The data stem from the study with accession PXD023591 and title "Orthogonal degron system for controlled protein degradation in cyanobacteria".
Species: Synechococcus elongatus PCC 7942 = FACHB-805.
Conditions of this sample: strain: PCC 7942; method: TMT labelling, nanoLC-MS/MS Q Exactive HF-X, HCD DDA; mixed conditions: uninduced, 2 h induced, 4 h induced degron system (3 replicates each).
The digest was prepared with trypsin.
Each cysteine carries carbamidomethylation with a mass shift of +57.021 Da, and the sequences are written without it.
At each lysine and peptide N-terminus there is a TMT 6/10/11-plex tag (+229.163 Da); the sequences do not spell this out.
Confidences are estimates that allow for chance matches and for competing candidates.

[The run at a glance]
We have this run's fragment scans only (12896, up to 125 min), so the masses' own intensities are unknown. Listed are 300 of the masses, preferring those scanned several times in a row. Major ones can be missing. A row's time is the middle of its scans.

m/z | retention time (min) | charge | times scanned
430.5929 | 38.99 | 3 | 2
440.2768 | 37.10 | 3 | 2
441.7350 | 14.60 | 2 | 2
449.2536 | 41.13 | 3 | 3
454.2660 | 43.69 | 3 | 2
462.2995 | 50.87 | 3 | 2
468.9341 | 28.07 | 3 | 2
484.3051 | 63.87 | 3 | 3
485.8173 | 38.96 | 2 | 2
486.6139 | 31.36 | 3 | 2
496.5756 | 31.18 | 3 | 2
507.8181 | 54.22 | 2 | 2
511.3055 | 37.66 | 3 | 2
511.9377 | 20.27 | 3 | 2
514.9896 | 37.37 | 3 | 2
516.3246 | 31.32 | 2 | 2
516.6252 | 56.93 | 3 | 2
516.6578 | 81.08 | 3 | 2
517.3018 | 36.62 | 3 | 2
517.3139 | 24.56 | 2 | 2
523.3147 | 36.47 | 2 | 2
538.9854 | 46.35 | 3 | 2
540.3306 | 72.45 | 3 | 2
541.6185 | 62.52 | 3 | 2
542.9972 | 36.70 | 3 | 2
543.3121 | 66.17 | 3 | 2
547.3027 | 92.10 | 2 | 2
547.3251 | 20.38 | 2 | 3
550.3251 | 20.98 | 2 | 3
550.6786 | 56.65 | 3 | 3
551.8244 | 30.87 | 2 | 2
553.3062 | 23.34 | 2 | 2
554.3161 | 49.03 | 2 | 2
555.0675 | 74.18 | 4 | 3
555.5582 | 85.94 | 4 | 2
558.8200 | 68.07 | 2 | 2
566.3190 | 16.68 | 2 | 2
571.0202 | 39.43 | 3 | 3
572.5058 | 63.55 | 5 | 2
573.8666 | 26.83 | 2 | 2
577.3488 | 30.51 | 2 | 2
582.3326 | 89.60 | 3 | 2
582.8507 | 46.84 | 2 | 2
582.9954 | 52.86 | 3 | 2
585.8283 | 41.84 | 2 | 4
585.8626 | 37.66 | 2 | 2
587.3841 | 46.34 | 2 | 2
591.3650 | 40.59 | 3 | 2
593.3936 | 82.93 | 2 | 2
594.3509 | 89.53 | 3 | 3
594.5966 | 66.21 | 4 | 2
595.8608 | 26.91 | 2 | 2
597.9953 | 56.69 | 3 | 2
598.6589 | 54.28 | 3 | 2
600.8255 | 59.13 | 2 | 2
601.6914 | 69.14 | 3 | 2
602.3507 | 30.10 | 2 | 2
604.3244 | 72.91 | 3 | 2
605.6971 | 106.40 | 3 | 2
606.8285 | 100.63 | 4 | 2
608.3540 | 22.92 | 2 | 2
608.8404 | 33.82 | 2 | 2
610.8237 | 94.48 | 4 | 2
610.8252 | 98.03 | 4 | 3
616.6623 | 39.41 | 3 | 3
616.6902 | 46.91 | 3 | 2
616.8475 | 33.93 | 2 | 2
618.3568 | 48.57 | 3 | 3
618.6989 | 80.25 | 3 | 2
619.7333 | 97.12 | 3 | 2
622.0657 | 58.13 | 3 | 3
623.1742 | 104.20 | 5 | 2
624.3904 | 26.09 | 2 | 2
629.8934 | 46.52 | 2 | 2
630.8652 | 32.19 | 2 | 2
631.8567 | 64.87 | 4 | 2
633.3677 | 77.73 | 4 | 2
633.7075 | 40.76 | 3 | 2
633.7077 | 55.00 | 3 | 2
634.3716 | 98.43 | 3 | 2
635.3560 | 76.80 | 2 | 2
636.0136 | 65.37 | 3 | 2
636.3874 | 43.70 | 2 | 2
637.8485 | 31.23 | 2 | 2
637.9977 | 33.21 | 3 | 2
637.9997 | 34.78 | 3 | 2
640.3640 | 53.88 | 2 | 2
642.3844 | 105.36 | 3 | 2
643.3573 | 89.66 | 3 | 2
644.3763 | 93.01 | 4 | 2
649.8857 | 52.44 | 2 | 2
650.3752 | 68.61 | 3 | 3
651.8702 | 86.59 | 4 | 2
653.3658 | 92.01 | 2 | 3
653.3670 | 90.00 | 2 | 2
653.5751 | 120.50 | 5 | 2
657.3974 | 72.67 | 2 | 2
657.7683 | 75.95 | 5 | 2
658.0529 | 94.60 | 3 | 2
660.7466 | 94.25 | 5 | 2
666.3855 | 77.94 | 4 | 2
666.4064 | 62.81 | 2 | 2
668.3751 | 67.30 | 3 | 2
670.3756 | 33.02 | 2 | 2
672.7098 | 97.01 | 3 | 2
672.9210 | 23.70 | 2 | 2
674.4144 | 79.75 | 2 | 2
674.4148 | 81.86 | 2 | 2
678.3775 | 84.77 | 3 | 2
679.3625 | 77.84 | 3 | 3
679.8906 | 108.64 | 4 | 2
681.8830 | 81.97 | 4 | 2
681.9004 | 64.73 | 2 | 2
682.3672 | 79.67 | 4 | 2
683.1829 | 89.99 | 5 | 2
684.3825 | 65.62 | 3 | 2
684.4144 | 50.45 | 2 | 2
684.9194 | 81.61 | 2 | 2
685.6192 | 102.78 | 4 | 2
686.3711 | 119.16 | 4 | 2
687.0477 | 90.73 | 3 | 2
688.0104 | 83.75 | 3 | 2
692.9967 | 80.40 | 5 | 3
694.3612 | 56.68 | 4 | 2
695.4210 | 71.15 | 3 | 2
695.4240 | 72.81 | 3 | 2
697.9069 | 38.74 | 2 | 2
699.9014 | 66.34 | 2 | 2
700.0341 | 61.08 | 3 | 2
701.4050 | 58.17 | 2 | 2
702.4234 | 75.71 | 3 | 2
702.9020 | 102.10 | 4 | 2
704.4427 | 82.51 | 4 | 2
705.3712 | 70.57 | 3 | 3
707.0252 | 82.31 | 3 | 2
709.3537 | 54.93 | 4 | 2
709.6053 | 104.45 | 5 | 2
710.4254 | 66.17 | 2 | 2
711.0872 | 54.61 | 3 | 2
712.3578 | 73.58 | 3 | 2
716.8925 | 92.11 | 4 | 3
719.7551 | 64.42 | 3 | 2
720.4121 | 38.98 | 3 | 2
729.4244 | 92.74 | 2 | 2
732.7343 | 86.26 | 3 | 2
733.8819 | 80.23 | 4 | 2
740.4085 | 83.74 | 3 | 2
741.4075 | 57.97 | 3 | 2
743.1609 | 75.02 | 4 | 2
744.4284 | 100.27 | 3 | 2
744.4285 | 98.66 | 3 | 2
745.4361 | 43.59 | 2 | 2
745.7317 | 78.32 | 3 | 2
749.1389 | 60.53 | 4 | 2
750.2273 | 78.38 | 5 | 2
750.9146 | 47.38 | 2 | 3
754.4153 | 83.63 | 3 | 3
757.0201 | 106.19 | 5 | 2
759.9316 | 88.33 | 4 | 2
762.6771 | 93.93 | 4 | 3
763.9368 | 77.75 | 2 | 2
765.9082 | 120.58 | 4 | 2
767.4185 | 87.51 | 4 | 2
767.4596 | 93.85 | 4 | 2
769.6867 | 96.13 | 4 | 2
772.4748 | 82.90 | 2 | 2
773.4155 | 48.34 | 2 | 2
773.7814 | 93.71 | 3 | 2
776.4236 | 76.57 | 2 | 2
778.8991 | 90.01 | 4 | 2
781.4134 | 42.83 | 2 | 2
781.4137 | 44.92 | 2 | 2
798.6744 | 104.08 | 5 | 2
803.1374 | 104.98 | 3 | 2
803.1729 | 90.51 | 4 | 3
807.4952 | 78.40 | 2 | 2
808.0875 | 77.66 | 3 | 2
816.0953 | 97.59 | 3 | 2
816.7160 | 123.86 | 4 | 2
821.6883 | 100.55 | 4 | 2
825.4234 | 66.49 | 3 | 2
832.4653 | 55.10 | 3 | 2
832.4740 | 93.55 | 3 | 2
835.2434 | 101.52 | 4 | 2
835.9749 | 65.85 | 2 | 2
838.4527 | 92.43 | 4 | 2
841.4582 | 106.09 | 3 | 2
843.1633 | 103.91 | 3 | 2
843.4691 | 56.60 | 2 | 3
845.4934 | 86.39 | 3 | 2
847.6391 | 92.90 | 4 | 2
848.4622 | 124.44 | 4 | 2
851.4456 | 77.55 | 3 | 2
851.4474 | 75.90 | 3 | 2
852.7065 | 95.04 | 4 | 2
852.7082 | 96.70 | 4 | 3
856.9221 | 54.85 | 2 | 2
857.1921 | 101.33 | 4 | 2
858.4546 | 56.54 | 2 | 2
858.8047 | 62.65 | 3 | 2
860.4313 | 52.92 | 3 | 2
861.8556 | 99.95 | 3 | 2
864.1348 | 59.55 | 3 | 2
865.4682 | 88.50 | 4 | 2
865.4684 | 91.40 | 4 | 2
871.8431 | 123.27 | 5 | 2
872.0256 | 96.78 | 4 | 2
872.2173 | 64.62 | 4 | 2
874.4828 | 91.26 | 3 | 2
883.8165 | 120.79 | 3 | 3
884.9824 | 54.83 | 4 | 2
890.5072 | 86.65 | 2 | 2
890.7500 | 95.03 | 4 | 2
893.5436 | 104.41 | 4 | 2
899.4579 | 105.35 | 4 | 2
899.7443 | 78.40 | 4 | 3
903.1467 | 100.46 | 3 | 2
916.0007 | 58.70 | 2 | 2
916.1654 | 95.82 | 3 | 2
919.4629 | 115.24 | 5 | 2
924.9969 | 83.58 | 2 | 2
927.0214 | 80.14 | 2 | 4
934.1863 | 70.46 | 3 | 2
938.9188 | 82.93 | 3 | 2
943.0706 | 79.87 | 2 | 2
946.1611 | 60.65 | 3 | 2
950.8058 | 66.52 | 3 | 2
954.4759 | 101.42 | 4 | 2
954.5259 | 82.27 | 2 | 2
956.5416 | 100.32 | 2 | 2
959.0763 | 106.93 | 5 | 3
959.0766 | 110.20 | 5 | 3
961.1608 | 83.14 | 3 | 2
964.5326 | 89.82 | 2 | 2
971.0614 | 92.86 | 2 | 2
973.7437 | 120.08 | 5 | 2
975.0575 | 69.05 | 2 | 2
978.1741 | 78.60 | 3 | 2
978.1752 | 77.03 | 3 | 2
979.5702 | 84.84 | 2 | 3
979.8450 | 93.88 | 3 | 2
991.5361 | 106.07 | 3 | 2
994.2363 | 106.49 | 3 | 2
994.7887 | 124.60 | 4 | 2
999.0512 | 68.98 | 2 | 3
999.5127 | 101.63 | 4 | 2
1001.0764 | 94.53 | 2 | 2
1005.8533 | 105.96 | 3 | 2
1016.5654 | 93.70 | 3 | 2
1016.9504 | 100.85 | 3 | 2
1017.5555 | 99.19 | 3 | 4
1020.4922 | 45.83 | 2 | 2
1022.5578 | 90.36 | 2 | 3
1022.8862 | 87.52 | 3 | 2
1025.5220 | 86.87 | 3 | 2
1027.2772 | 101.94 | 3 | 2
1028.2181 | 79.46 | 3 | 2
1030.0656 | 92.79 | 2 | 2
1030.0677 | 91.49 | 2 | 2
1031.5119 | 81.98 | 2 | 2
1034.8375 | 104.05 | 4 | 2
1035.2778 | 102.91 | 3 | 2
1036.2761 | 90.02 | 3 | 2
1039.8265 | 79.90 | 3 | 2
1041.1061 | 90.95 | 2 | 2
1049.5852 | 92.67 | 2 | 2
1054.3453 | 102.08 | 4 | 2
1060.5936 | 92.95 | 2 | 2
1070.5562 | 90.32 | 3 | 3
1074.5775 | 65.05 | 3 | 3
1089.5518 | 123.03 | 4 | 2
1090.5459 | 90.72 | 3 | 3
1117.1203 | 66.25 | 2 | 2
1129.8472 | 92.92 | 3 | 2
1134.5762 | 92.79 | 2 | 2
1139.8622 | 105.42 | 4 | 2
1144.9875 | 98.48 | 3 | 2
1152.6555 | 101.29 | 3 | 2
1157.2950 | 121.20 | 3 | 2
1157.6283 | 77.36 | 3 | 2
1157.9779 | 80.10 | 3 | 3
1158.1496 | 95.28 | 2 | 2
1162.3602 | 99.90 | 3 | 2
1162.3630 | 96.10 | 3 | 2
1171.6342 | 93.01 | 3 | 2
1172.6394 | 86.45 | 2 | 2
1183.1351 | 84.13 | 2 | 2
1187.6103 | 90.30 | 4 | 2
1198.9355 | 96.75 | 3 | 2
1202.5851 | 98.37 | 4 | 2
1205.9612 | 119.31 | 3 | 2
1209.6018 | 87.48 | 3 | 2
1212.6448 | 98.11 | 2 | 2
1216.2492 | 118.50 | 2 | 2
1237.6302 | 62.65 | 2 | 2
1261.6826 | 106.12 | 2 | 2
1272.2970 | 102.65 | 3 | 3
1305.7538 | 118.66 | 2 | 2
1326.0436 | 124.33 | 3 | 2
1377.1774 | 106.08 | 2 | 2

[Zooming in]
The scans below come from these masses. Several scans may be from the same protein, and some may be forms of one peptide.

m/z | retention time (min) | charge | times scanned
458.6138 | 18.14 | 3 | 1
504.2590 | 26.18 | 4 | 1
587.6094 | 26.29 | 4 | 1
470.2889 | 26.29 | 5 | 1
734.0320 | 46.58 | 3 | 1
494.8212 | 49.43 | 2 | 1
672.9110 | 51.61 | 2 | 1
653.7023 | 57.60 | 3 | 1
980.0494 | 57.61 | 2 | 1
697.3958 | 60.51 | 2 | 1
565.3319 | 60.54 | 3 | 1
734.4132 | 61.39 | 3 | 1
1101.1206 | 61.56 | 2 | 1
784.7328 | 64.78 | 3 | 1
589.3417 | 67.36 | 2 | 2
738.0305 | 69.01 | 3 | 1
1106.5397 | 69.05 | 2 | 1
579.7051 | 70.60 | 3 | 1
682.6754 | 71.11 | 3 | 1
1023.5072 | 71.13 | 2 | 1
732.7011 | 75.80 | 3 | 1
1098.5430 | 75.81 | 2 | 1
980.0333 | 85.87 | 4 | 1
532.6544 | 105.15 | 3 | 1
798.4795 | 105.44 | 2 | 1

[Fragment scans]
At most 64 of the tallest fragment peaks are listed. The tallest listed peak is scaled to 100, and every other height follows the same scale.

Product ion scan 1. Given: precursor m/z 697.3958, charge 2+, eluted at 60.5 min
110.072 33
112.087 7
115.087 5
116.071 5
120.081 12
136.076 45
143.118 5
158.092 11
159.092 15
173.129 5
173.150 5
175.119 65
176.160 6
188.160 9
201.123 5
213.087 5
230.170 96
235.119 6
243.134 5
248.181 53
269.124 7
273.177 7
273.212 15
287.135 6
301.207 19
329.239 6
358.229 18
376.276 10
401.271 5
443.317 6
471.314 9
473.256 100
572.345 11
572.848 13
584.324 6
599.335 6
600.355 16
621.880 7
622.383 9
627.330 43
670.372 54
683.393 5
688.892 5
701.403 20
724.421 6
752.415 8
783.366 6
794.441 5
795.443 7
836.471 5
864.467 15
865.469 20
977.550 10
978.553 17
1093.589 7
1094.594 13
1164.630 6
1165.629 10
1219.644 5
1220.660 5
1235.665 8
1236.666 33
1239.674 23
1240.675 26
Match: AGIETYLIER (almost certain, 99%)
What each peak is: {"y(1)": 175.119, "y(6)": 794.441, "y(9)": 1093.589, "b(1)": 301.207, "b(2)": 358.229, "b(3)": 471.314, "b(4)": 600.355, "b(5)": 701.403, "b(6)": 864.467, "b(7)": 977.550, "y(1)-NH3": 158.092, "y(2)-NH3": 287.135, "b(5)-H2O": 683.393, "a(1)": 273.212, "a(3)": 443.317, "a(6)": 836.471, "Imm-R-NH3": 112.087, "Imm-Y": 136.076, "whole tag": 230.170}

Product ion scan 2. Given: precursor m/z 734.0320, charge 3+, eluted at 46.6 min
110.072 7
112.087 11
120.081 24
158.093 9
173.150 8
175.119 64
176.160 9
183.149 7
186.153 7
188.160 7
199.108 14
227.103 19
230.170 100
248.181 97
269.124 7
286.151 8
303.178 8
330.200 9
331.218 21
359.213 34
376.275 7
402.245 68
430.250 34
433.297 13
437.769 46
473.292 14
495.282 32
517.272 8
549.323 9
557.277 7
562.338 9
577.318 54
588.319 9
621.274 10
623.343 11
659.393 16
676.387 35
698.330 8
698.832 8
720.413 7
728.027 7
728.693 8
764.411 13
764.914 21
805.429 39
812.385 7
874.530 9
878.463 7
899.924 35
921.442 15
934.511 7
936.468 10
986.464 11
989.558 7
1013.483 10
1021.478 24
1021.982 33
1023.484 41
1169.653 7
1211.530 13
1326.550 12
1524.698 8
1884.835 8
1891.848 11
Match: EAFVEMCDDKDVQR (almost certain, 99%)
What each peak is: {"y(1)": 175.119, "y(2)": 303.178, "y(3)": 402.245, "y(4)": 517.272, "y(5)": 874.530, "y(5)(2+)": 437.769, "y(6)": 989.558, "y(6)(2+)": 495.282, "y(9)(2+)": 698.330, "y(10)": 1524.698, "y(11)(2+)": 812.385, "y(13)(2+)": 921.442, "b(1)": 359.213, "b(2)": 430.250, "b(3)": 577.318, "b(4)": 676.387, "b(5)": 805.429, "b(6)": 936.468, "b(8)": 1211.530, "b(9)": 1326.550, "b(11)(2+)": 899.924, "b(13)(2+)": 1013.483, "y(1)-NH3": 158.093, "y(2)-NH3": 286.151, "a(1)": 331.218, "a(3)": 549.323, "precursor-H2O(3+)": 728.027, "int(DK)": 473.292, "int(DDK)": 588.319, "Imm-R-NH3": 112.087, "Imm-F": 120.081, "whole tag": 230.170, "y(9)(2+) M+1": 698.832}

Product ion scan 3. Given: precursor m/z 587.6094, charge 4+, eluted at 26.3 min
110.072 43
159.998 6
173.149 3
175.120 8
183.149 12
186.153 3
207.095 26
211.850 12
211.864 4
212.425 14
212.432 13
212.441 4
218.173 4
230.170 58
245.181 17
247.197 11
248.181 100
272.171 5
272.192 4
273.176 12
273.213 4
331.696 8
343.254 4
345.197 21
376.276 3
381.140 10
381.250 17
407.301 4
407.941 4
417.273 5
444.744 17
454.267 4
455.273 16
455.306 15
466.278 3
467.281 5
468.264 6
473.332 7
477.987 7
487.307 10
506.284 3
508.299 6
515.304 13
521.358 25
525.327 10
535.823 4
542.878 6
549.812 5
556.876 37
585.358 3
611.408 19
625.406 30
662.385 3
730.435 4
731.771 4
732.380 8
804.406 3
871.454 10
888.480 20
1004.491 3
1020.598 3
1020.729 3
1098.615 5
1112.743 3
Match: IIKVEAHPIPEHPRPR (almost certain, 99%)
What each peak is: {"y(1)": 175.120, "y(2)": 272.171, "y(4)": 525.327, "y(5)": 662.385, "y(5)(2+)": 331.696, "y(7)": 888.480, "y(7)(2+)": 444.744, "y(9)": 1098.615, "y(9)(2+)": 549.812, "b(1)": 343.254, "b(3)(2+)": 407.301, "b(5)(2+)": 521.358, "b(6)": 1112.743, "b(6)(2+)": 556.876, "b(7)(2+)": 625.406, "b(7)(3+)": 417.273, "y(4)-NH3": 508.299, "y(7)-NH3": 871.454, "Imm-H": 110.072, "whole tag": 230.170}

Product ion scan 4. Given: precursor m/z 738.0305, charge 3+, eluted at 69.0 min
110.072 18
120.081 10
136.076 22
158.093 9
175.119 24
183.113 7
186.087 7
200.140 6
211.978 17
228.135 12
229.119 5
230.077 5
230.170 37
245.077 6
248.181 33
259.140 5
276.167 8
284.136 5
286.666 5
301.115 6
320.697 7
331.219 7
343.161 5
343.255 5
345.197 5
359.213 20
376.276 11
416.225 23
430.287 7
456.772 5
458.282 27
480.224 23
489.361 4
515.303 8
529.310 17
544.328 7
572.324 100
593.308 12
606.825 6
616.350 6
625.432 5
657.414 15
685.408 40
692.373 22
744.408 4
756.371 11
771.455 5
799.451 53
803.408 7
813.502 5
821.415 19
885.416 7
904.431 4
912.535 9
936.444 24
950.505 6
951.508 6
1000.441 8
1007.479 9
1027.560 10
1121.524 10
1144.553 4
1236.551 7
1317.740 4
Match: EVNINLDNADEYIGM(ox)TR (almost certain, 99%)
What each peak is: {"y(1)": 175.119, "y(2)": 276.167, "y(4)": 480.224, "y(5)": 593.308, "y(6)": 756.371, "y(7)": 885.416, "y(8)": 1000.441, "b(1)": 359.213, "b(2)": 458.282, "b(3)": 572.324, "b(4)": 685.408, "b(5)": 799.451, "b(6)": 912.535, "b(7)": 1027.560, "y(1)-NH3": 158.093, "y(2)-NH3": 259.140, "y(4)-CH4SO": 416.225, "y(5)-CH4SO": 529.310, "y(6)-CH4SO": 692.373, "y(7)-CH4SO": 821.415, "y(8)-CH4SO": 936.444, "y(9)-CH4SO": 1007.479, "y(10)-CH4SO": 1121.524, "y(11)-CH4SO": 1236.551, "a(1)": 331.219, "a(2)": 430.287, "a(3)": 544.328, "a(4)": 657.414, "a(5)": 771.455, "int(NA)": 186.087, "int(NI-CO)": 200.140, "int(NI)": 228.135, "int(LD)": 229.119, "int(DN)": 230.077, "int(DE)": 245.077, "int(DNA)": 301.115, "int(NLD)": 343.161, "Imm-Y": 136.076, "whole tag": 230.170}

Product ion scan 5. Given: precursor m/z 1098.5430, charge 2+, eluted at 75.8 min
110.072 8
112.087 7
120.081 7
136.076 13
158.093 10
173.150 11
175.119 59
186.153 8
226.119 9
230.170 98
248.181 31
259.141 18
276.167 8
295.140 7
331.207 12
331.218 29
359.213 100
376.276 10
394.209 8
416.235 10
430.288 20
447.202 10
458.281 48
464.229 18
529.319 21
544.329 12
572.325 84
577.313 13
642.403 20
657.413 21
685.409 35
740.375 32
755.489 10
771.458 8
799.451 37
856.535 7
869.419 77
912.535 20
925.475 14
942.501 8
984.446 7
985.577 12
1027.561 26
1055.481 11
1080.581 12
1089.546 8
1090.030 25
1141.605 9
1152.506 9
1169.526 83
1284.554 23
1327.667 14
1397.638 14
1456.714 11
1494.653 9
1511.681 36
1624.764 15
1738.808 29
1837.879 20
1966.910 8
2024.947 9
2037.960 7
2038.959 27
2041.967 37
Against scan 4, this peptide measures about 16.00 Da lighter. Shared peaks include that scan's b(2), b(3), b(4), b(5), b(6), b(7), y(1) and y(2). Shifted by that mass: scan 4's y(4) to 464.229, y(5) to 577.313, y(6) to 740.375, y(7) to 869.419, y(8) to 984.446.
Match: EVNINLDNADEYIGMTR (almost certain, 99%)
What each peak is: {"y(1)": 175.119, "y(2)": 276.167, "y(4)": 464.229, "y(5)": 577.313, "y(6)": 740.375, "y(7)": 869.419, "y(8)": 984.446, "y(9)": 1055.481, "y(10)": 1169.526, "y(11)": 1284.554, "y(12)": 1397.638, "y(13)": 1511.681, "y(14)": 1624.764, "y(15)": 1738.808, "y(16)": 1837.879, "b(1)": 359.213, "b(2)": 458.281, "b(3)": 572.325, "b(4)": 685.409, "b(5)": 799.451, "b(6)": 912.535, "b(7)": 1027.561, "b(8)": 1141.605, "b(10)": 1327.667, "b(11)": 1456.714, "y(1)-NH3": 158.093, "y(2)-NH3": 259.141, "y(4)-NH3": 447.202, "y(10)-NH3": 1152.506, "y(13)-NH3": 1494.653, "a(1)": 331.218, "a(2)": 430.288, "a(3)": 544.329, "a(4)": 657.413, "a(5)": 771.458, "precursor-H2O(2+)": 1089.546, "precursor-NH3(2+)": 1090.030, "Imm-R-NH3": 112.087, "Imm-Y": 136.076, "whole tag": 230.170}

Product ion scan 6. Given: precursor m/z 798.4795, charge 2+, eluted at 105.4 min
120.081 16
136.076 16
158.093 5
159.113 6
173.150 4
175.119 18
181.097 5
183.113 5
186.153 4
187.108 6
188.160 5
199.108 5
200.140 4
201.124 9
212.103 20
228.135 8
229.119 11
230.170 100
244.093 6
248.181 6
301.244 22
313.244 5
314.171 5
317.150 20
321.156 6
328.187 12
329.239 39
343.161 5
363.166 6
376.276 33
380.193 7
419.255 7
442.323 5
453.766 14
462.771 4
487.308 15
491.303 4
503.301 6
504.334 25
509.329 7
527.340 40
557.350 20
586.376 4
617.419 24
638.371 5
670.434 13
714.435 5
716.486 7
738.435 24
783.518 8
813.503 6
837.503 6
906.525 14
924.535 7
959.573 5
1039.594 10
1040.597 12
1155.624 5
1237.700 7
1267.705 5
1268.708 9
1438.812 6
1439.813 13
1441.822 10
Match: VLDLLQTVFYR (highly likely, 90%)
What each peak is: {"y(1)": 175.119, "y(8)": 1039.594, "y(10)": 1267.705, "b(1)": 329.239, "b(2)": 442.323, "b(3)": 557.350, "b(4)": 670.434, "b(5)": 783.518, "y(1)-NH3": 158.093, "y(2)-NH3": 321.156, "a(1)": 301.244, "Imm-F": 120.081, "Imm-Y": 136.076, "whole tag": 230.170, "y(8) M+1": 1040.597}

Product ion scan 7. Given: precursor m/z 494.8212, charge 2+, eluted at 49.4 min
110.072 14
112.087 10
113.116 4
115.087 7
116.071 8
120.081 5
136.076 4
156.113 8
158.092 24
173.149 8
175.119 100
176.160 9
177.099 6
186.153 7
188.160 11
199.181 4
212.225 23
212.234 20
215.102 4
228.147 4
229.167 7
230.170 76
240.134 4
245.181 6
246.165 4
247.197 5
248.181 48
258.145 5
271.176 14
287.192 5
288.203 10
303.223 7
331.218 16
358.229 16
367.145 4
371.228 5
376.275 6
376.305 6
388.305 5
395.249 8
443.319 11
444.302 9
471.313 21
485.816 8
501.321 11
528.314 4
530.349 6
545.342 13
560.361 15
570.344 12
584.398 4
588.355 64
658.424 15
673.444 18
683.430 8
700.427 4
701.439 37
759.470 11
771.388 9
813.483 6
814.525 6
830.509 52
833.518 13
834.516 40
Match: TLGSLLR (highly likely, 95%)
What each peak is: {"y(1)": 175.119, "y(2)": 288.203, "y(5)": 545.342, "y(6)": 658.424, "b(1)": 331.218, "b(2)": 444.302, "b(3)": 501.321, "b(4)": 588.355, "b(5)": 701.439, "b(6)": 814.525, "y(1)-NH3": 158.092, "y(2)-NH3": 271.176, "y(5)-NH3": 528.314, "b(4)-H2O": 570.344, "b(5)-H2O": 683.430, "a(1)": 303.223, "a(4)": 560.361, "a(5)": 673.444, "precursor-H2O(2+)": 485.816, "int(LGS-H2O)": 240.134, "int(LGS)": 258.145, "int(LGSL)": 371.228, "Imm-R-NH3": 112.087, "whole tag": 230.170}

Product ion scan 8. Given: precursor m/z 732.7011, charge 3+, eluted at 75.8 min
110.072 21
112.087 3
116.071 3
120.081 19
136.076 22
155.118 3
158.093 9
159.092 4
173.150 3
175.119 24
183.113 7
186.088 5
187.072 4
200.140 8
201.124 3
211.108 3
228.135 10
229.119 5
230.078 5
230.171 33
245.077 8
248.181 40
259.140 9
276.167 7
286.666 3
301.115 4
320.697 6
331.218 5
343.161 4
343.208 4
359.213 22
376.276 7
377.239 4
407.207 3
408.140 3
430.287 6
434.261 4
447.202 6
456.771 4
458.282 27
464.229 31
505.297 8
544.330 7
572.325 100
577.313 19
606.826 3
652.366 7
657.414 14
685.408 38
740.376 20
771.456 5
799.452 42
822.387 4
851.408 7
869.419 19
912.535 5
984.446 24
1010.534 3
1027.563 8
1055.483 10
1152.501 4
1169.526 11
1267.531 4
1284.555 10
Same neutral mass as scan 5, in a different charge state and at about the same time. The peaks in common include that scan's y(4), y(5), y(6), y(7), y(8), y(9), y(10) and y(11).
Match: EVNINLDNADEYIGMTR (almost certain, 99%)
What each peak is: {"y(1)": 175.119, "y(2)": 276.167, "y(3)": 407.207, "y(4)": 464.229, "y(5)": 577.313, "y(6)": 740.376, "y(7)": 869.419, "y(8)": 984.446, "y(9)": 1055.483, "y(10)": 1169.526, "y(11)": 1284.555, "b(1)": 359.213, "b(2)": 458.282, "b(3)": 572.325, "b(4)": 685.408, "b(5)": 799.452, "b(6)": 912.535, "b(7)": 1027.563, "y(1)-NH3": 158.093, "y(2)-NH3": 259.140, "y(4)-NH3": 447.202, "y(7)-H2O": 851.408, "y(10)-NH3": 1152.501, "y(11)-NH3": 1267.531, "b(7)-NH3": 1010.534, "a(1)": 331.218, "a(2)": 430.287, "a(3)": 544.330, "a(4)": 657.414, "a(5)": 771.456, "int(NA)": 186.088, "int(AD)": 187.072, "int(NI-CO)": 200.140, "int(LD-CO)": 201.124, "int(NI)": 228.135, "int(LD)": 229.119, "int(DN)": 230.078, "int(DE)": 245.077, "int(DNA)": 301.115, "int(NLD)": 343.161, "int(DEY)": 408.140, "Imm-R-NH3": 112.087, "Imm-Y": 136.076, "whole tag": 230.171}

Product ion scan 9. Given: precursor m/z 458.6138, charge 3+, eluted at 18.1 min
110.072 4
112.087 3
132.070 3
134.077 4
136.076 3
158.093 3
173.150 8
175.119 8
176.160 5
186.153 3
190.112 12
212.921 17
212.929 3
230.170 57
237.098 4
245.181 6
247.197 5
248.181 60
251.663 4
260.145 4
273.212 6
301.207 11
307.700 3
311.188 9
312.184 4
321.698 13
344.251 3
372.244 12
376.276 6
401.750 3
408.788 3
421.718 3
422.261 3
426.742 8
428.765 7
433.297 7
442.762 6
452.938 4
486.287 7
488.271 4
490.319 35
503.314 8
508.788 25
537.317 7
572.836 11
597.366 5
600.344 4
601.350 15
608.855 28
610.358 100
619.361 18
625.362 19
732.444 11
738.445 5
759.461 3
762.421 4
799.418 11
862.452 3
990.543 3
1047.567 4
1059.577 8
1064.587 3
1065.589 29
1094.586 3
Match: AANRLEGGK (almost certain, 99%)
What each peak is: {"y(1)": 376.276, "y(2)": 433.297, "y(3)": 490.319, "y(4)": 619.361, "y(5)": 732.444, "y(8)(2+)": 537.317, "b(1)": 301.207, "b(2)": 372.244, "b(3)": 486.287, "b(4)(2+)": 321.698, "b(6)(2+)": 442.762, "y(4)-H2O": 601.350, "b(4)-NH3": 625.362, "b(5)-NH3": 738.445, "a(1)": 273.212, "a(2)": 344.251, "precursor-NH3(3+)": 452.938, "Imm-R-NH3": 112.087, "whole tag": 230.170}

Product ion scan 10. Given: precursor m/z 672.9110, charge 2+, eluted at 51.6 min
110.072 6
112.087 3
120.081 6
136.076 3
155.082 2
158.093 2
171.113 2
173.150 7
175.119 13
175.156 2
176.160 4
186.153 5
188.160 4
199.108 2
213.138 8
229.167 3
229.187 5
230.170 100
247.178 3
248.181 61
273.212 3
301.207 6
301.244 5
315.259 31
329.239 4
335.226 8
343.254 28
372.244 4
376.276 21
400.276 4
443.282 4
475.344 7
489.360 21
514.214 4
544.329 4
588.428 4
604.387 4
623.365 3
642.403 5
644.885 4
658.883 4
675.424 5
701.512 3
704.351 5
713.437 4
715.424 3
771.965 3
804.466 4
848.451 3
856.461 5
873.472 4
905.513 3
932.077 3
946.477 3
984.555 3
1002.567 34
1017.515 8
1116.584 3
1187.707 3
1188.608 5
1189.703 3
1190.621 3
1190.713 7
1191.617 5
Match: IPTEADLK (almost certain, 99%)
What each peak is: {"y(1)": 376.276, "y(2)": 489.360, "y(3)": 604.387, "y(4)": 675.424, "y(5)": 804.466, "y(6)": 905.513, "y(7)": 1002.567, "b(1)": 343.254, "b(6)": 856.461, "y(7)-H2O": 984.555, "a(1)": 315.259, "int(PTEAD)": 514.214, "whole tag": 230.170}

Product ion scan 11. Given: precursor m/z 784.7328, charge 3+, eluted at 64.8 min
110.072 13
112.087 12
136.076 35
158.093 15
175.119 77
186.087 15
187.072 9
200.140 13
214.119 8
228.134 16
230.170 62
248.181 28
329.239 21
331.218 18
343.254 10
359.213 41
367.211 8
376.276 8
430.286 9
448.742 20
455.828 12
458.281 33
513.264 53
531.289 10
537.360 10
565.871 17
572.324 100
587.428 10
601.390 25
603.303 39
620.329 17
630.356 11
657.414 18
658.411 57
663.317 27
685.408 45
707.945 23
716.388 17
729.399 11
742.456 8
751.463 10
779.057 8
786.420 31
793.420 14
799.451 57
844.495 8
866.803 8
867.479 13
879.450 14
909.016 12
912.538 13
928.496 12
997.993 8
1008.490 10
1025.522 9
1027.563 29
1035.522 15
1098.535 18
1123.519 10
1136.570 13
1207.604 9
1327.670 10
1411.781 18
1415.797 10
Against scan 8, this peptide measures about 156.10 Da heavier. The peaks in common include scan 8's b(1), b(2), b(3), b(4), b(5), b(6), b(7) and y(1). Shifted by that mass: scan 8's y(4) to 620.329 (y(5) here), y(7) to 1025.522 (y(8) here).
Match: EVNINLDNADEYIGMTRR (almost certain, 99%)
What each peak is: {"y(1)": 175.119, "y(2)": 331.218, "y(5)": 620.329, "y(6)(2+)": 367.211, "y(7)(2+)": 448.742, "y(8)": 1025.522, "y(8)(2+)": 513.264, "y(11)(2+)": 663.317, "b(1)": 359.213, "b(2)": 458.281, "b(3)": 572.324, "b(4)": 685.408, "b(5)": 799.451, "b(6)": 912.538, "b(7)": 1027.563, "b(10)": 1327.670, "y(1)-NH3": 158.093, "y(5)-NH3": 603.303, "y(6)-NH3": 716.388, "y(7)-NH3": 879.450, "y(8)-NH3": 1008.490, "y(9)-NH3": 1123.519, "a(2)": 430.286, "a(4)": 657.414, "precursor-NH3(3+)": 779.057, "int(NA)": 186.087, "int(AD)": 187.072, "int(NI-CO)": 200.140, "int(VN)": 214.119, "int(NI)": 228.134, "Imm-R-NH3": 112.087, "Imm-Y": 136.076, "whole tag": 230.170}
Likely co-fragmented peptide: KPLIYGANVSEGELATGNAYVEQVR [z=4] - y(4) 531.289, y(5) 630.356, y(6) 793.420, y(9) 1035.522, y(10) 1136.570, y(11) 1207.604

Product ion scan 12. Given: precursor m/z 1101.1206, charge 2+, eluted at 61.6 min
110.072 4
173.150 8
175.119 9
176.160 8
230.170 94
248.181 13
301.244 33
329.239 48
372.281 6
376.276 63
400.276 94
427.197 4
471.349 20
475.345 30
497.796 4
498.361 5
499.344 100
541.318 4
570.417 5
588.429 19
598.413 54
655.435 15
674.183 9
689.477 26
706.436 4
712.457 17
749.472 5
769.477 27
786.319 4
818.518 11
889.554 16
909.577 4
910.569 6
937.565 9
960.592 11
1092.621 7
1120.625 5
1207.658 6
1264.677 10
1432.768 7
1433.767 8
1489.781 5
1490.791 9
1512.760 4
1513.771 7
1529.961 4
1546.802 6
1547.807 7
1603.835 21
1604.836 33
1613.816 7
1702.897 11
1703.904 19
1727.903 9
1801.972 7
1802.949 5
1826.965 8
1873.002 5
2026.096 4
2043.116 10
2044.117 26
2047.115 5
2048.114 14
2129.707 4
Match: VAVVGGGPAGSCAAETLVK (almost certain, 99%)
What each peak is: {"y(1)": 376.276, "y(2)": 475.345, "y(3)": 588.429, "y(4)": 689.477, "y(5)": 818.518, "y(6)": 889.554, "y(7)": 960.592, "y(8)": 1120.625, "y(9)": 1207.658, "y(10)": 1264.677, "y(12)": 1432.768, "y(13)": 1489.781, "y(14)": 1546.802, "y(15)": 1603.835, "y(16)": 1702.897, "y(17)": 1801.972, "y(18)": 1873.002, "b(1)": 329.239, "b(2)": 400.276, "b(3)": 499.344, "b(4)": 598.413, "b(5)": 655.435, "b(6)": 712.457, "b(7)": 769.477, "b(9)": 937.565, "b(15)": 1512.760, "b(16)": 1613.816, "y(3)-H2O": 570.417, "a(1)": 301.244, "a(2)": 372.281, "a(3)": 471.349, "a(9)": 909.577, "whole tag": 230.170, "y(12) M+1": 1433.767, "y(13) M+1": 1490.791, "b(15) M+1": 1513.771, "y(14) M+1": 1547.807, "y(15) M+1": 1604.836, "y(16) M+1": 1703.904}

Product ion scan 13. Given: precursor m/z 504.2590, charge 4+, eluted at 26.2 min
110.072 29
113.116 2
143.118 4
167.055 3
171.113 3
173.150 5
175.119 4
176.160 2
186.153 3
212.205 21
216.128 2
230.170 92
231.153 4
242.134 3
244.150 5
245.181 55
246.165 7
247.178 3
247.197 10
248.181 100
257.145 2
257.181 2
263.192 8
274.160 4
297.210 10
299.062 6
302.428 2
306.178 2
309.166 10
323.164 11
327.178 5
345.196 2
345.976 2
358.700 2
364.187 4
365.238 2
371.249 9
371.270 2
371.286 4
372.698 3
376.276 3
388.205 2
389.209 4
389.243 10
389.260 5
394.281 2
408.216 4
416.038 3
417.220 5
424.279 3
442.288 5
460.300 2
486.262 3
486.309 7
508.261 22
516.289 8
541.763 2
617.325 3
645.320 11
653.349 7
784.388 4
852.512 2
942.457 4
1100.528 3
Match: YDHVAVGTGTMHVNQR (almost certain, 99%)
What each peak is: {"y(1)": 175.119, "y(3)": 417.220, "y(4)": 516.289, "y(5)": 653.349, "y(5)(2+)": 327.178, "y(6)": 784.388, "y(8)": 942.457, "y(10)": 1100.528, "b(2)": 508.261, "b(3)": 645.320, "b(3)(2+)": 323.164, "b(4)(2+)": 372.698, "b(5)(2+)": 408.216, "b(7)(2+)": 486.262, "y(10)-H2O(2+)": 541.763, "a(1)": 365.238, "a(3)": 617.325, "Imm-H": 110.072, "whole tag": 230.170}

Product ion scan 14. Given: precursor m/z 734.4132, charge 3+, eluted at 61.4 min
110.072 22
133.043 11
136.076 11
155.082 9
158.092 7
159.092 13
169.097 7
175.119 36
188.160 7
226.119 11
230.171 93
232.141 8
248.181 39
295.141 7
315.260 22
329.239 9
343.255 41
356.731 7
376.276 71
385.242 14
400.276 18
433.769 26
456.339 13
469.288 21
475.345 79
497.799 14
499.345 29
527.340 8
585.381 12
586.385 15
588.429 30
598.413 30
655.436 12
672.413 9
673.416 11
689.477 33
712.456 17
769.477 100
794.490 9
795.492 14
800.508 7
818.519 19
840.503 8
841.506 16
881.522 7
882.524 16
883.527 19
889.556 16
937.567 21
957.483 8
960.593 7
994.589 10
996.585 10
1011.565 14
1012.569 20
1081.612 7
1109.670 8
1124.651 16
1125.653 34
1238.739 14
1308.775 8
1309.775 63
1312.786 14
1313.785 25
Same neutral mass as scan 12, in a different charge state and at about the same time. The peaks in common include that scan's b(9), y(1), y(2), y(3), y(4), y(5), y(6) and y(7).
Match: VAVVGGGPAGSCAAETLVK (almost certain, 99%)
What each peak is: {"y(1)": 376.276, "y(2)": 475.345, "y(3)": 588.429, "y(4)": 689.477, "y(5)": 818.519, "y(6)": 889.556, "y(7)": 960.593, "b(1)": 329.239, "b(2)": 400.276, "b(3)": 499.345, "b(4)": 598.413, "b(5)": 655.436, "b(6)": 712.456, "b(7)": 769.477, "b(9)": 937.567, "b(10)": 994.589, "b(11)": 1081.612, "y(5)-H2O": 800.508, "int(GPA)": 226.119, "Imm-C(cam)": 133.043, "whole tag": 230.171}
Likely co-fragmented peptide: LIESPAPGIIAR [z=2] - y(1) 175.119, b(2) 456.339, b(3) 585.381, b(4) 672.413, y(8) 794.490, b(6) 840.503, y(9) 881.522

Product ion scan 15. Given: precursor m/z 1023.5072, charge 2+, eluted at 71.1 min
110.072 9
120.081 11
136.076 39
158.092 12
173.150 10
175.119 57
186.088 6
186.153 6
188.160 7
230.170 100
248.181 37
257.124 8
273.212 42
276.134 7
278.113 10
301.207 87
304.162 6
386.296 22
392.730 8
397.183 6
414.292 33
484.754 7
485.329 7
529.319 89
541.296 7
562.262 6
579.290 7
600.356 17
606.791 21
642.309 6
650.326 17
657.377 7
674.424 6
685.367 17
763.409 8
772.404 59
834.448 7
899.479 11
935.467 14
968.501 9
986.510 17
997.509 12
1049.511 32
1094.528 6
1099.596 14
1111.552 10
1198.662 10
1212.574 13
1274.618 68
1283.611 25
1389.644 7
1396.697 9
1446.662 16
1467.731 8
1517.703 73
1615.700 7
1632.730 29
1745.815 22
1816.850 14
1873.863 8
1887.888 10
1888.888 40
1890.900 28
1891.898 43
Match: AIDAGDYNYAIAFQER (almost certain, 99%)
What each peak is: {"y(1)": 175.119, "y(2)": 304.162, "y(4)": 579.290, "y(5)": 650.326, "y(6)": 763.409, "y(7)": 834.448, "y(8)": 997.509, "y(9)": 1111.552, "y(10)": 1274.618, "y(11)": 1389.644, "y(12)": 1446.662, "y(13)": 1517.703, "y(14)": 1632.730, "y(15)": 1745.815, "b(1)": 301.207, "b(2)": 414.292, "b(3)": 529.319, "b(4)": 600.356, "b(5)": 657.377, "b(6)": 772.404, "b(7)": 935.467, "b(8)": 1049.511, "b(9)": 1212.574, "b(10)": 1283.611, "b(11)": 1396.697, "b(12)": 1467.731, "y(1)-NH3": 158.092, "y(4)-NH3": 562.262, "y(9)-NH3": 1094.528, "y(14)-NH3": 1615.700, "a(1)": 273.212, "a(2)": 386.296, "int(FQ)": 276.134, "int(YN)": 278.113, "Imm-F": 120.081, "Imm-Y": 136.076, "whole tag": 230.170}

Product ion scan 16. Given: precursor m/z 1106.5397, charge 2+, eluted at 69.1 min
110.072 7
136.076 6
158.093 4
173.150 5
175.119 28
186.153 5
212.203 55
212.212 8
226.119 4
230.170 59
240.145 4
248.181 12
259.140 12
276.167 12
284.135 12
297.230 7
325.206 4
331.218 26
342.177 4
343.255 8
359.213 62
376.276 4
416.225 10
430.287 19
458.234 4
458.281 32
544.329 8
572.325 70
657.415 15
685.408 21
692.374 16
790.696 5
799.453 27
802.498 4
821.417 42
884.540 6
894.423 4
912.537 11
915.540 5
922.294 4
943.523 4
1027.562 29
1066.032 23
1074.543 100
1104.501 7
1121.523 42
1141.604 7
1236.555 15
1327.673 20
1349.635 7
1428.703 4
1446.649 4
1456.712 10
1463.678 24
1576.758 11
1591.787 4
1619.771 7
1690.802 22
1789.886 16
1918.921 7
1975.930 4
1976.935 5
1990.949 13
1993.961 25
Same neutral mass as scan 4, at another charge and at about the same time. Shared peaks include scan 4's b(2), b(3), b(4), b(5), b(6), b(7), y(1) and y(2).
Match: EVNINLDNADEYIGM(ox)TR (almost certain, 99%)
What each peak is: {"y(1)": 175.119, "y(2)": 276.167, "b(1)": 359.213, "b(2)": 458.281, "b(3)": 572.325, "b(4)": 685.408, "b(5)": 799.453, "b(6)": 912.537, "b(7)": 1027.562, "b(8)": 1141.604, "b(10)": 1327.673, "b(11)": 1456.712, "b(12)": 1619.771, "b(14)": 1789.886, "y(1)-NH3": 158.093, "y(2)-NH3": 259.140, "y(4)-CH4SO": 416.225, "y(6)-CH4SO": 692.374, "y(7)-CH4SO": 821.417, "y(10)-CH4SO": 1121.523, "y(11)-CH4SO": 1236.555, "y(12)-CH4SO": 1349.635, "y(13)-CH4SO": 1463.678, "y(14)-CH4SO": 1576.758, "y(15)-CH4SO": 1690.802, "b(15)-H2O": 1918.921, "a(1)": 331.218, "a(2)": 430.287, "a(3)": 544.329, "a(4)": 657.415, "a(6)": 884.540, "a(12)": 1591.787, "precursor-CH4SO(2+)": 1074.543, "int(NIN)": 342.177, "Imm-Y": 136.076, "whole tag": 230.170}

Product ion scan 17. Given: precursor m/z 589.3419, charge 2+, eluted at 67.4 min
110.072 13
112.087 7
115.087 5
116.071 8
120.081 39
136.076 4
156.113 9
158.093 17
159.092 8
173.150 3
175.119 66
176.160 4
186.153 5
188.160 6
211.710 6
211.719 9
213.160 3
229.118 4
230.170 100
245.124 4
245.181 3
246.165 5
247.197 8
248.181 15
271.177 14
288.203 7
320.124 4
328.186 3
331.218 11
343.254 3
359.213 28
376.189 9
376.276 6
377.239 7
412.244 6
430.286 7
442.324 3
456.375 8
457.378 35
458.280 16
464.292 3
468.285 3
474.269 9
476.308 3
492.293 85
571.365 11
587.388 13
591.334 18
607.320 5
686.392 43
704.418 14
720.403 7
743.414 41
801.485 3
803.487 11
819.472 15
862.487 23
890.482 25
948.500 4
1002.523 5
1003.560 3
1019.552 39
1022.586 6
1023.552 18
Match: EVLDGFLR (almost certain, 99%)
What each peak is: {"y(1)": 175.119, "y(2)": 288.203, "y(4)": 492.293, "y(5)": 607.320, "y(6)": 720.403, "y(7)": 819.472, "b(1)": 359.213, "b(2)": 458.280, "b(3)": 571.365, "b(4)": 686.392, "b(5)": 743.414, "b(6)": 890.482, "b(7)": 1003.560, "y(1)-NH3": 158.093, "y(2)-NH3": 271.177, "a(1)": 331.218, "a(2)": 430.286, "a(6)": 862.487, "int(VL)": 213.160, "int(LD)": 229.118, "int(DGF)": 320.124, "int(VLD)": 328.186, "Imm-R-NH3": 112.087, "Imm-F": 120.081, "whole tag": 230.170}

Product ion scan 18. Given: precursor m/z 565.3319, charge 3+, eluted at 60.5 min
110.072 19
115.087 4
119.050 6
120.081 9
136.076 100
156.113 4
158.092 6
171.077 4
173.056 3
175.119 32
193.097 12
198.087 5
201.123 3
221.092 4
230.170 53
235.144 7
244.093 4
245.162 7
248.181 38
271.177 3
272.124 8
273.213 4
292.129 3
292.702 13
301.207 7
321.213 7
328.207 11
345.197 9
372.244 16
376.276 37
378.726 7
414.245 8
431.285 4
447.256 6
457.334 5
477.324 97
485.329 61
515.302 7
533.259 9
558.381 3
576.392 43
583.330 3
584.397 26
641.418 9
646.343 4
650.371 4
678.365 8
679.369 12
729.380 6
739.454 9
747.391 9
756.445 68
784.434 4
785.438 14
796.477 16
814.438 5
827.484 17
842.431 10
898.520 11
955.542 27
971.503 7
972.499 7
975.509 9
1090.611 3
Match: AALVGDAAGYVTK (almost certain, 99%)
What each peak is: {"y(1)": 376.276, "y(2)": 477.324, "y(3)": 576.392, "y(4)": 739.454, "y(5)": 796.477, "b(1)": 301.207, "b(2)": 372.244, "b(3)": 485.329, "b(4)": 584.397, "b(5)": 641.418, "b(6)": 756.445, "b(7)": 827.484, "b(8)": 898.520, "b(9)": 955.542, "y(3)-H2O": 558.381, "a(1)": 273.213, "a(3)": 457.334, "int(GD)": 173.056, "int(GY-CO)": 193.097, "int(VT)": 201.123, "int(GY)": 221.092, "int(GDA)": 244.093, "int(VGD)": 272.124, "int(AGY)": 292.129, "Imm-Y": 136.076, "whole tag": 230.170}

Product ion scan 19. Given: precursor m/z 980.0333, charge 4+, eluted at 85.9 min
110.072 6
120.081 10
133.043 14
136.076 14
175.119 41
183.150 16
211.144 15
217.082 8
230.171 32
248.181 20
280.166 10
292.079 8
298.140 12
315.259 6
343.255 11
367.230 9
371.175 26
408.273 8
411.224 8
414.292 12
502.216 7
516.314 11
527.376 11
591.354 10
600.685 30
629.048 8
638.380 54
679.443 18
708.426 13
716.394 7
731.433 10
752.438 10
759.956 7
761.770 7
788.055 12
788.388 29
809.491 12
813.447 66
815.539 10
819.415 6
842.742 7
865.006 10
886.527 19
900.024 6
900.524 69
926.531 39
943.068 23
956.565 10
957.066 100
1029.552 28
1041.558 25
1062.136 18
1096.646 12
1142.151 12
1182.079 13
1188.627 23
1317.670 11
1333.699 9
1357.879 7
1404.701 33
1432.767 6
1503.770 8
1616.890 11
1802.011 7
Match: KLDNAKPCGGAIPLCMVSEFDLPAEIIDR (almost certain, 98%)
What each peak is: {"y(1)": 175.119, "y(4)": 516.314, "y(6)": 716.394, "y(7)": 813.447, "y(8)": 926.531, "y(9)": 1041.558, "y(10)": 1188.627, "y(11)": 1317.670, "y(12)": 1404.701, "y(13)": 1503.770, "b(3)": 815.539, "b(3)(2+)": 408.273, "b(6)": 1357.879, "b(6)(2+)": 679.443, "b(10)(2+)": 865.006, "b(11)(2+)": 900.524, "b(11)(3+)": 600.685, "b(12)(2+)": 957.066, "b(12)(3+)": 638.380, "b(14)(2+)": 1062.136, "b(14)(3+)": 708.426, "b(15)(2+)": 1142.151, "b(15)(3+)": 761.770, "int(IP-CO)": 183.150, "int(IP)": 211.144, "int(SE)": 217.082, "int(CM)": 292.079, "int(PAE)": 298.140, "int(PLC)": 371.175, "int(LPAE)": 411.224, "int(PLCM)": 502.216, "Imm-F": 120.081, "Imm-C(cam)": 133.043, "whole tag": 230.171}

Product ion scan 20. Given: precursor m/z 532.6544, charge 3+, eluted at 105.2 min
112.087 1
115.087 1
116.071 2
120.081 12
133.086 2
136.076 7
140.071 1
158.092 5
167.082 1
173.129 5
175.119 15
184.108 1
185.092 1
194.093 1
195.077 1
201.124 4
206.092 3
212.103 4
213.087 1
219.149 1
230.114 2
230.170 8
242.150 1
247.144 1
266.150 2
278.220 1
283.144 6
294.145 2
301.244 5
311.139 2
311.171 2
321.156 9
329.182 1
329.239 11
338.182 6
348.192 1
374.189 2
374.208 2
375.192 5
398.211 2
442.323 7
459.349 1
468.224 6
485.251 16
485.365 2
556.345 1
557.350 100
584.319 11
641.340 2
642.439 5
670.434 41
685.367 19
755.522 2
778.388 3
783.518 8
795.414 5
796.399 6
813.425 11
Same neutral mass as scan 6, at another charge and at about the same time. Shared peaks include scan 6's b(1), b(2), b(3), b(4), b(5) and y(1).
Match: VLDLLQTVFYR (almost certain, 99%)
What each peak is: {"y(1)": 175.119, "y(2)": 338.182, "y(3)": 485.251, "y(4)": 584.319, "y(5)": 685.367, "y(6)": 813.425, "b(1)": 329.239, "b(2)": 442.323, "b(3)": 557.350, "b(4)": 670.434, "b(5)": 783.518, "y(1)-NH3": 158.092, "y(2)-NH3": 321.156, "y(3)-NH3": 468.224, "y(6)-H2O": 795.414, "y(6)-NH3": 796.399, "y(6)-H2O(2+)": 398.211, "a(1)": 301.244, "a(4)": 642.439, "a(5)": 755.522, "int(TV-CO)": 173.129, "int(TV)": 201.124, "int(QT-H2O)": 212.103, "int(VF-CO)": 219.149, "int(QT)": 230.114, "int(LQ)": 242.150, "int(VF)": 247.144, "int(FY-CO)": 283.144, "int(FY)": 311.139, "int(QTV-H2O)": 311.171, "int(QTV)": 329.182, "int(TVF)": 348.192, "Imm-R-NH3": 112.087, "Imm-F": 120.081, "Imm-Y": 136.076, "whole tag": 230.170}

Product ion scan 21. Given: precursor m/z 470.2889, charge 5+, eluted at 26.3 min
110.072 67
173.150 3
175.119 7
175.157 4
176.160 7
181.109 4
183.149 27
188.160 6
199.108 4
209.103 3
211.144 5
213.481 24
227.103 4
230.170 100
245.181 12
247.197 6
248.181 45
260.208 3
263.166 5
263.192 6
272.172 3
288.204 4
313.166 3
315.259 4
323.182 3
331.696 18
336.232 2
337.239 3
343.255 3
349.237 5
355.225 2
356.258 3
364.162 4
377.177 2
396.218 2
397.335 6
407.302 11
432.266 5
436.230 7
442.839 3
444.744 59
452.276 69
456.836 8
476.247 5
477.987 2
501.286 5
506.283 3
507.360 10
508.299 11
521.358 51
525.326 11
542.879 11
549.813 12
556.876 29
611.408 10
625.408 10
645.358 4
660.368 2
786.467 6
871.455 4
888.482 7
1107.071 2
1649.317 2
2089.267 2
Same neutral mass as scan 3, at another charge and at about the same time. Recurring here: that scan's b(7)(2+), y(1), y(2), y(4), y(5)(2+), y(7), y(7)(2+) and y(9)(2+).
Match: IIKVEAHPIPEHPRPR (almost certain, 99%)
What each peak is: {"y(1)": 175.119, "y(2)": 272.172, "y(4)": 525.326, "y(4)(2+)": 263.166, "y(5)(2+)": 331.696, "y(6)(2+)": 396.218, "y(7)": 888.482, "y(7)(2+)": 444.744, "y(8)(2+)": 501.286, "y(9)(2+)": 549.813, "b(1)": 343.255, "b(3)(2+)": 407.302, "b(4)(2+)": 456.836, "b(5)(2+)": 521.358, "b(6)(2+)": 556.876, "b(7)(2+)": 625.408, "y(4)-NH3": 508.299, "y(5)-NH3": 645.358, "y(5)-NH3(2+)": 323.182, "y(7)-NH3": 871.455, "y(7)-NH3(2+)": 436.230, "a(1)": 315.259, "int(AH-CO)": 181.109, "int(PI-CO)": 183.149, "int(PE-CO)": 199.108, "int(AH)": 209.103, "int(PI)": 211.144, "int(PE)": 227.103, "int(PEH)": 364.162, "Imm-H": 110.072, "whole tag": 230.170}

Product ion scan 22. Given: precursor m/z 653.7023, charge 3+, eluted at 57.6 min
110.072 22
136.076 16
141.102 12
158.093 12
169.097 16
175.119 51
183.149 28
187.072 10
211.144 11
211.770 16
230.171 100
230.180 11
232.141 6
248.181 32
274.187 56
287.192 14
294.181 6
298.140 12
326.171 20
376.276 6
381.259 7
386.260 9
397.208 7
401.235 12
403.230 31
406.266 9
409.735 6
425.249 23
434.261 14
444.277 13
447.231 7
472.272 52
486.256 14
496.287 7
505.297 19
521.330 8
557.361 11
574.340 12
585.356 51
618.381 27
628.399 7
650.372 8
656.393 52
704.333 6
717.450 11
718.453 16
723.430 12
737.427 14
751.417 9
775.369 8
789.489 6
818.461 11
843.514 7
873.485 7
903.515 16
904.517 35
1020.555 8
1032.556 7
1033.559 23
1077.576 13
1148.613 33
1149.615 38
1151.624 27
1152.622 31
Match: GNALAPAEYKPIDAA (almost certain, 99%)
What each peak is: {"y(5)": 486.256, "y(6)": 843.514, "b(1)": 287.192, "b(2)": 401.235, "b(3)": 472.272, "b(4)": 585.356, "b(5)": 656.393, "b(10)(2+)": 737.427, "a(3)": 444.277, "a(4)": 557.361, "a(5)": 628.399, "int(PAE)": 298.140, "int(PID)": 326.171, "int(PIDA)": 397.208, "int(EYK)": 650.372, "int(PAEYK)": 818.461, "Imm-Y": 136.076, "whole tag": 230.171}
Likely co-fragmented peptide: GFAIVADEVR [z=2] - y(1) 175.119, y(2) 274.187, y(3) 403.230, b(2) 434.261, b(3) 505.297, b(4) 618.381, b(5) 717.450, b(7) 903.515, b(8) 1032.556

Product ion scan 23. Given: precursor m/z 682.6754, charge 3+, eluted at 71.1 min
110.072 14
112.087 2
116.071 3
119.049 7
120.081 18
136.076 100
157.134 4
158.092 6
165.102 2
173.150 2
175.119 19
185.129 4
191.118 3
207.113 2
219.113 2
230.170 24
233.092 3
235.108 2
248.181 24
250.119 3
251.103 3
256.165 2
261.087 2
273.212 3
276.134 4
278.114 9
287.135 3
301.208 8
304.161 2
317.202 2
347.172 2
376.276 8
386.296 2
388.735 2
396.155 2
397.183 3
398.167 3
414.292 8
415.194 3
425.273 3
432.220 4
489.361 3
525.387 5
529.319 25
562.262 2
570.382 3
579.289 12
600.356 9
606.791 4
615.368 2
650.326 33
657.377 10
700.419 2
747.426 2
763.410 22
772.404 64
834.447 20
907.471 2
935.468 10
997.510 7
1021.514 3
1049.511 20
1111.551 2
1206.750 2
Same neutral mass as scan 15, at another charge and at about the same time. Recurring here: scan 15's y(1), y(2), y(4), y(5), y(6), y(7), y(8) and y(9).
Match: AIDAGDYNYAIAFQER (almost certain, 99%)
What each peak is: {"y(1)": 175.119, "y(2)": 304.161, "y(3)": 432.220, "y(4)": 579.289, "y(5)": 650.326, "y(6)": 763.410, "y(7)": 834.447, "y(8)": 997.510, "y(9)": 1111.551, "b(1)": 301.208, "b(2)": 414.292, "b(3)": 529.319, "b(4)": 600.356, "b(5)": 657.377, "b(6)": 772.404, "b(7)": 935.468, "b(8)": 1049.511, "y(1)-NH3": 158.092, "y(2)-NH3": 287.135, "y(3)-NH3": 415.194, "y(4)-NH3": 562.262, "a(1)": 273.212, "a(2)": 386.296, "a(7)": 907.471, "a(8)": 1021.514, "int(AI-CO)": 157.134, "int(AI)": 185.129, "int(AF-CO)": 191.118, "int(YA-CO)": 207.113, "int(AF)": 219.113, "int(YA)": 235.108, "int(YN-CO)": 250.119, "int(AIA)": 256.165, "int(FQ)": 276.134, "int(YN)": 278.114, "int(AFQ)": 347.172, "Imm-R-NH3": 112.087, "Imm-F": 120.081, "Imm-Y": 136.076, "whole tag": 230.170}

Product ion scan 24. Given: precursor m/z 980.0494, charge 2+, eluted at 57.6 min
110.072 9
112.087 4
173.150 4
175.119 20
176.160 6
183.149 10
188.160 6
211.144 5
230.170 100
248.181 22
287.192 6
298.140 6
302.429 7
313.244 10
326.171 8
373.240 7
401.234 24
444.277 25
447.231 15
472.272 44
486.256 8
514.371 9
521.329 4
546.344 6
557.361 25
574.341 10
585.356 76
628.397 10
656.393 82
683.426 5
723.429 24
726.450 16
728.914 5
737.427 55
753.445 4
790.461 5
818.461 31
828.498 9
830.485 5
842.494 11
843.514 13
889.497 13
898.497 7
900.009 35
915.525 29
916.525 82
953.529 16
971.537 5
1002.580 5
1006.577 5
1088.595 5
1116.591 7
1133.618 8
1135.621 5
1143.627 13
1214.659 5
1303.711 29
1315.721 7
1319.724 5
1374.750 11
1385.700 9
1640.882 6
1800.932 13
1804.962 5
Same neutral mass as scan 22, in a different charge state and at about the same time. The peaks in common include scan 22's b(1), b(2), b(3), b(4), b(5), b(10)(2+), y(5) and y(6).
Match: GNALAPAEYKPIDAA (almost certain, 99%)
What each peak is: {"y(5)": 486.256, "y(6)": 843.514, "y(7)": 1006.577, "y(8)": 1135.621, "y(10)": 1303.711, "y(11)": 1374.750, "b(1)": 287.192, "b(2)": 401.234, "b(3)": 472.272, "b(4)": 585.356, "b(5)": 656.393, "b(6)": 753.445, "b(8)": 953.529, "b(9)": 1116.591, "b(10)(2+)": 737.427, "b(12)(2+)": 842.494, "b(13)(2+)": 900.009, "b(10)-NH3(2+)": 728.914, "a(2)": 373.240, "a(3)": 444.277, "a(4)": 557.361, "a(5)": 628.397, "a(9)": 1088.595, "precursor-NH3(2+)": 971.537, "int(PI-CO)": 183.149, "int(PI)": 211.144, "int(PAE)": 298.140, "int(PID)": 326.171, "int(YK)": 521.329, "int(KPID)": 683.426, "int(PAEYK)": 818.461, "whole tag": 230.170}

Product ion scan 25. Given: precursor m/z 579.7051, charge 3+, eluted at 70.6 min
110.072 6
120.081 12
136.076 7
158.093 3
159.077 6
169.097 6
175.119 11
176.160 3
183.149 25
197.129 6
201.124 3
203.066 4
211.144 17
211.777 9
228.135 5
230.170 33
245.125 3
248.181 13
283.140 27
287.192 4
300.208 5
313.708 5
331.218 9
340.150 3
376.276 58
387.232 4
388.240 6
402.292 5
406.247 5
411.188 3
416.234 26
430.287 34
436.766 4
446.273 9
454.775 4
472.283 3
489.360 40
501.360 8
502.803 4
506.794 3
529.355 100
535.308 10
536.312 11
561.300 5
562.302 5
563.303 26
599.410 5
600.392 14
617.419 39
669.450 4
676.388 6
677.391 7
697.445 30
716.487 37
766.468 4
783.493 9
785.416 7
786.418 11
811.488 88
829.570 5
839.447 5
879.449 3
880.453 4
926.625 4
Match: TVVPANPLVQLK (almost certain, 99%)
What each peak is: {"y(1)": 376.276, "y(2)": 489.360, "y(3)": 617.419, "y(4)": 716.487, "y(5)": 829.570, "y(6)": 926.625, "b(1)": 331.218, "b(2)": 430.287, "b(3)": 529.355, "b(5)": 697.445, "b(6)": 811.488, "y(3)-H2O": 599.410, "y(3)-NH3": 600.392, "a(2)": 402.292, "a(3)": 501.360, "a(5)": 669.450, "a(6)": 783.493, "int(PA)": 169.097, "int(PL-CO)": 183.149, "int(VP)": 197.129, "int(PL)": 211.144, "int(VQ)": 228.135, "int(PAN)": 283.140, "whole tag": 230.170}

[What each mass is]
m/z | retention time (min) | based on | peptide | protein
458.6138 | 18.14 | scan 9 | AANRLEGGK | Geranylgeranyl reductase (Q31RA2)
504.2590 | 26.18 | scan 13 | YDHVAVGTGTMHVNQR | Geranylgeranyl reductase (Q31RA2)
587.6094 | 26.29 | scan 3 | IIKVEAHPIPEHPRPR | Geranylgeranyl reductase (Q31RA2)
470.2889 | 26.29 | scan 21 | IIKVEAHPIPEHPRPR | Geranylgeranyl reductase (Q31RA2)
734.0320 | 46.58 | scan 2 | EAFVEMCDDKDVQR | Geranylgeranyl reductase (Q31RA2)
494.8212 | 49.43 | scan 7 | TLGSLLR | Geranylgeranyl reductase (Q31RA2)
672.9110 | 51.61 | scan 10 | IPTEADLK | Geranylgeranyl reductase (Q31RA2)
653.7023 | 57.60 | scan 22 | GNALAPAEYKPIDAA | Geranylgeranyl reductase (Q31RA2)
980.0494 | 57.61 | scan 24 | GNALAPAEYKPIDAA | Geranylgeranyl reductase (Q31RA2)
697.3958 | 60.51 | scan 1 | AGIETYLIER | Geranylgeranyl reductase (Q31RA2)
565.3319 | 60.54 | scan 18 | AALVGDAAGYVTK | Geranylgeranyl reductase (Q31RA2)
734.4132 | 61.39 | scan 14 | VAVVGGGPAGSCAAETLVK | Geranylgeranyl reductase (Q31RA2)
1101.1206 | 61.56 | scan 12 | VAVVGGGPAGSCAAETLVK | Geranylgeranyl reductase (Q31RA2)
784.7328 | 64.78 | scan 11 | EVNINLDNADEYIGMTRR | Geranylgeranyl reductase (Q31RA2)
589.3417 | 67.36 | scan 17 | EVLDGFLR | Geranylgeranyl reductase (Q31RA2)
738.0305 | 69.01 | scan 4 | EVNINLDNADEYIGM(ox)TR | Geranylgeranyl reductase (Q31RA2)
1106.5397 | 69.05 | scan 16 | EVNINLDNADEYIGM(ox)TR | Geranylgeranyl reductase (Q31RA2)
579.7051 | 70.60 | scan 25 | TVVPANPLVQLK | Geranylgeranyl reductase (Q31RA2)
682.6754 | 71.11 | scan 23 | AIDAGDYNYAIAFQER | Geranylgeranyl reductase (Q31RA2)
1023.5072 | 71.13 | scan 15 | AIDAGDYNYAIAFQER | Geranylgeranyl reductase (Q31RA2)
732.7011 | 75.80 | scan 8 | EVNINLDNADEYIGMTR | Geranylgeranyl reductase (Q31RA2)
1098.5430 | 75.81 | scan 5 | EVNINLDNADEYIGMTR | Geranylgeranyl reductase (Q31RA2)
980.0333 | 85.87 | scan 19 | KLDNAKPCGGAIPLCMVSEFDLPAEIIDR | Geranylgeranyl reductase (Q31RA2)
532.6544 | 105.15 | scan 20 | VLDLLQTVFYR | Geranylgeranyl reductase (Q31RA2)
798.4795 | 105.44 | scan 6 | VLDLLQTVFYR | Geranylgeranyl reductase (Q31RA2)

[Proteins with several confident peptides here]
- Scans 1, 2, 3, 4, 5, 6, 7, 8, 9, 10, 11, 12, 13, 14, 15, 16, 17, 18, 19, 20, 21, 22, 23, 24 and 25: 17 peptides of Geranylgeranyl reductase (Synpcc7942_0385, Q31RA2). These scans cover residues 47-104, 118-143, 208-223, 258-273, 286-310, 316-328, 358-365, 381-391, 397-410, 420-431 and 436-457 of its 457 residues.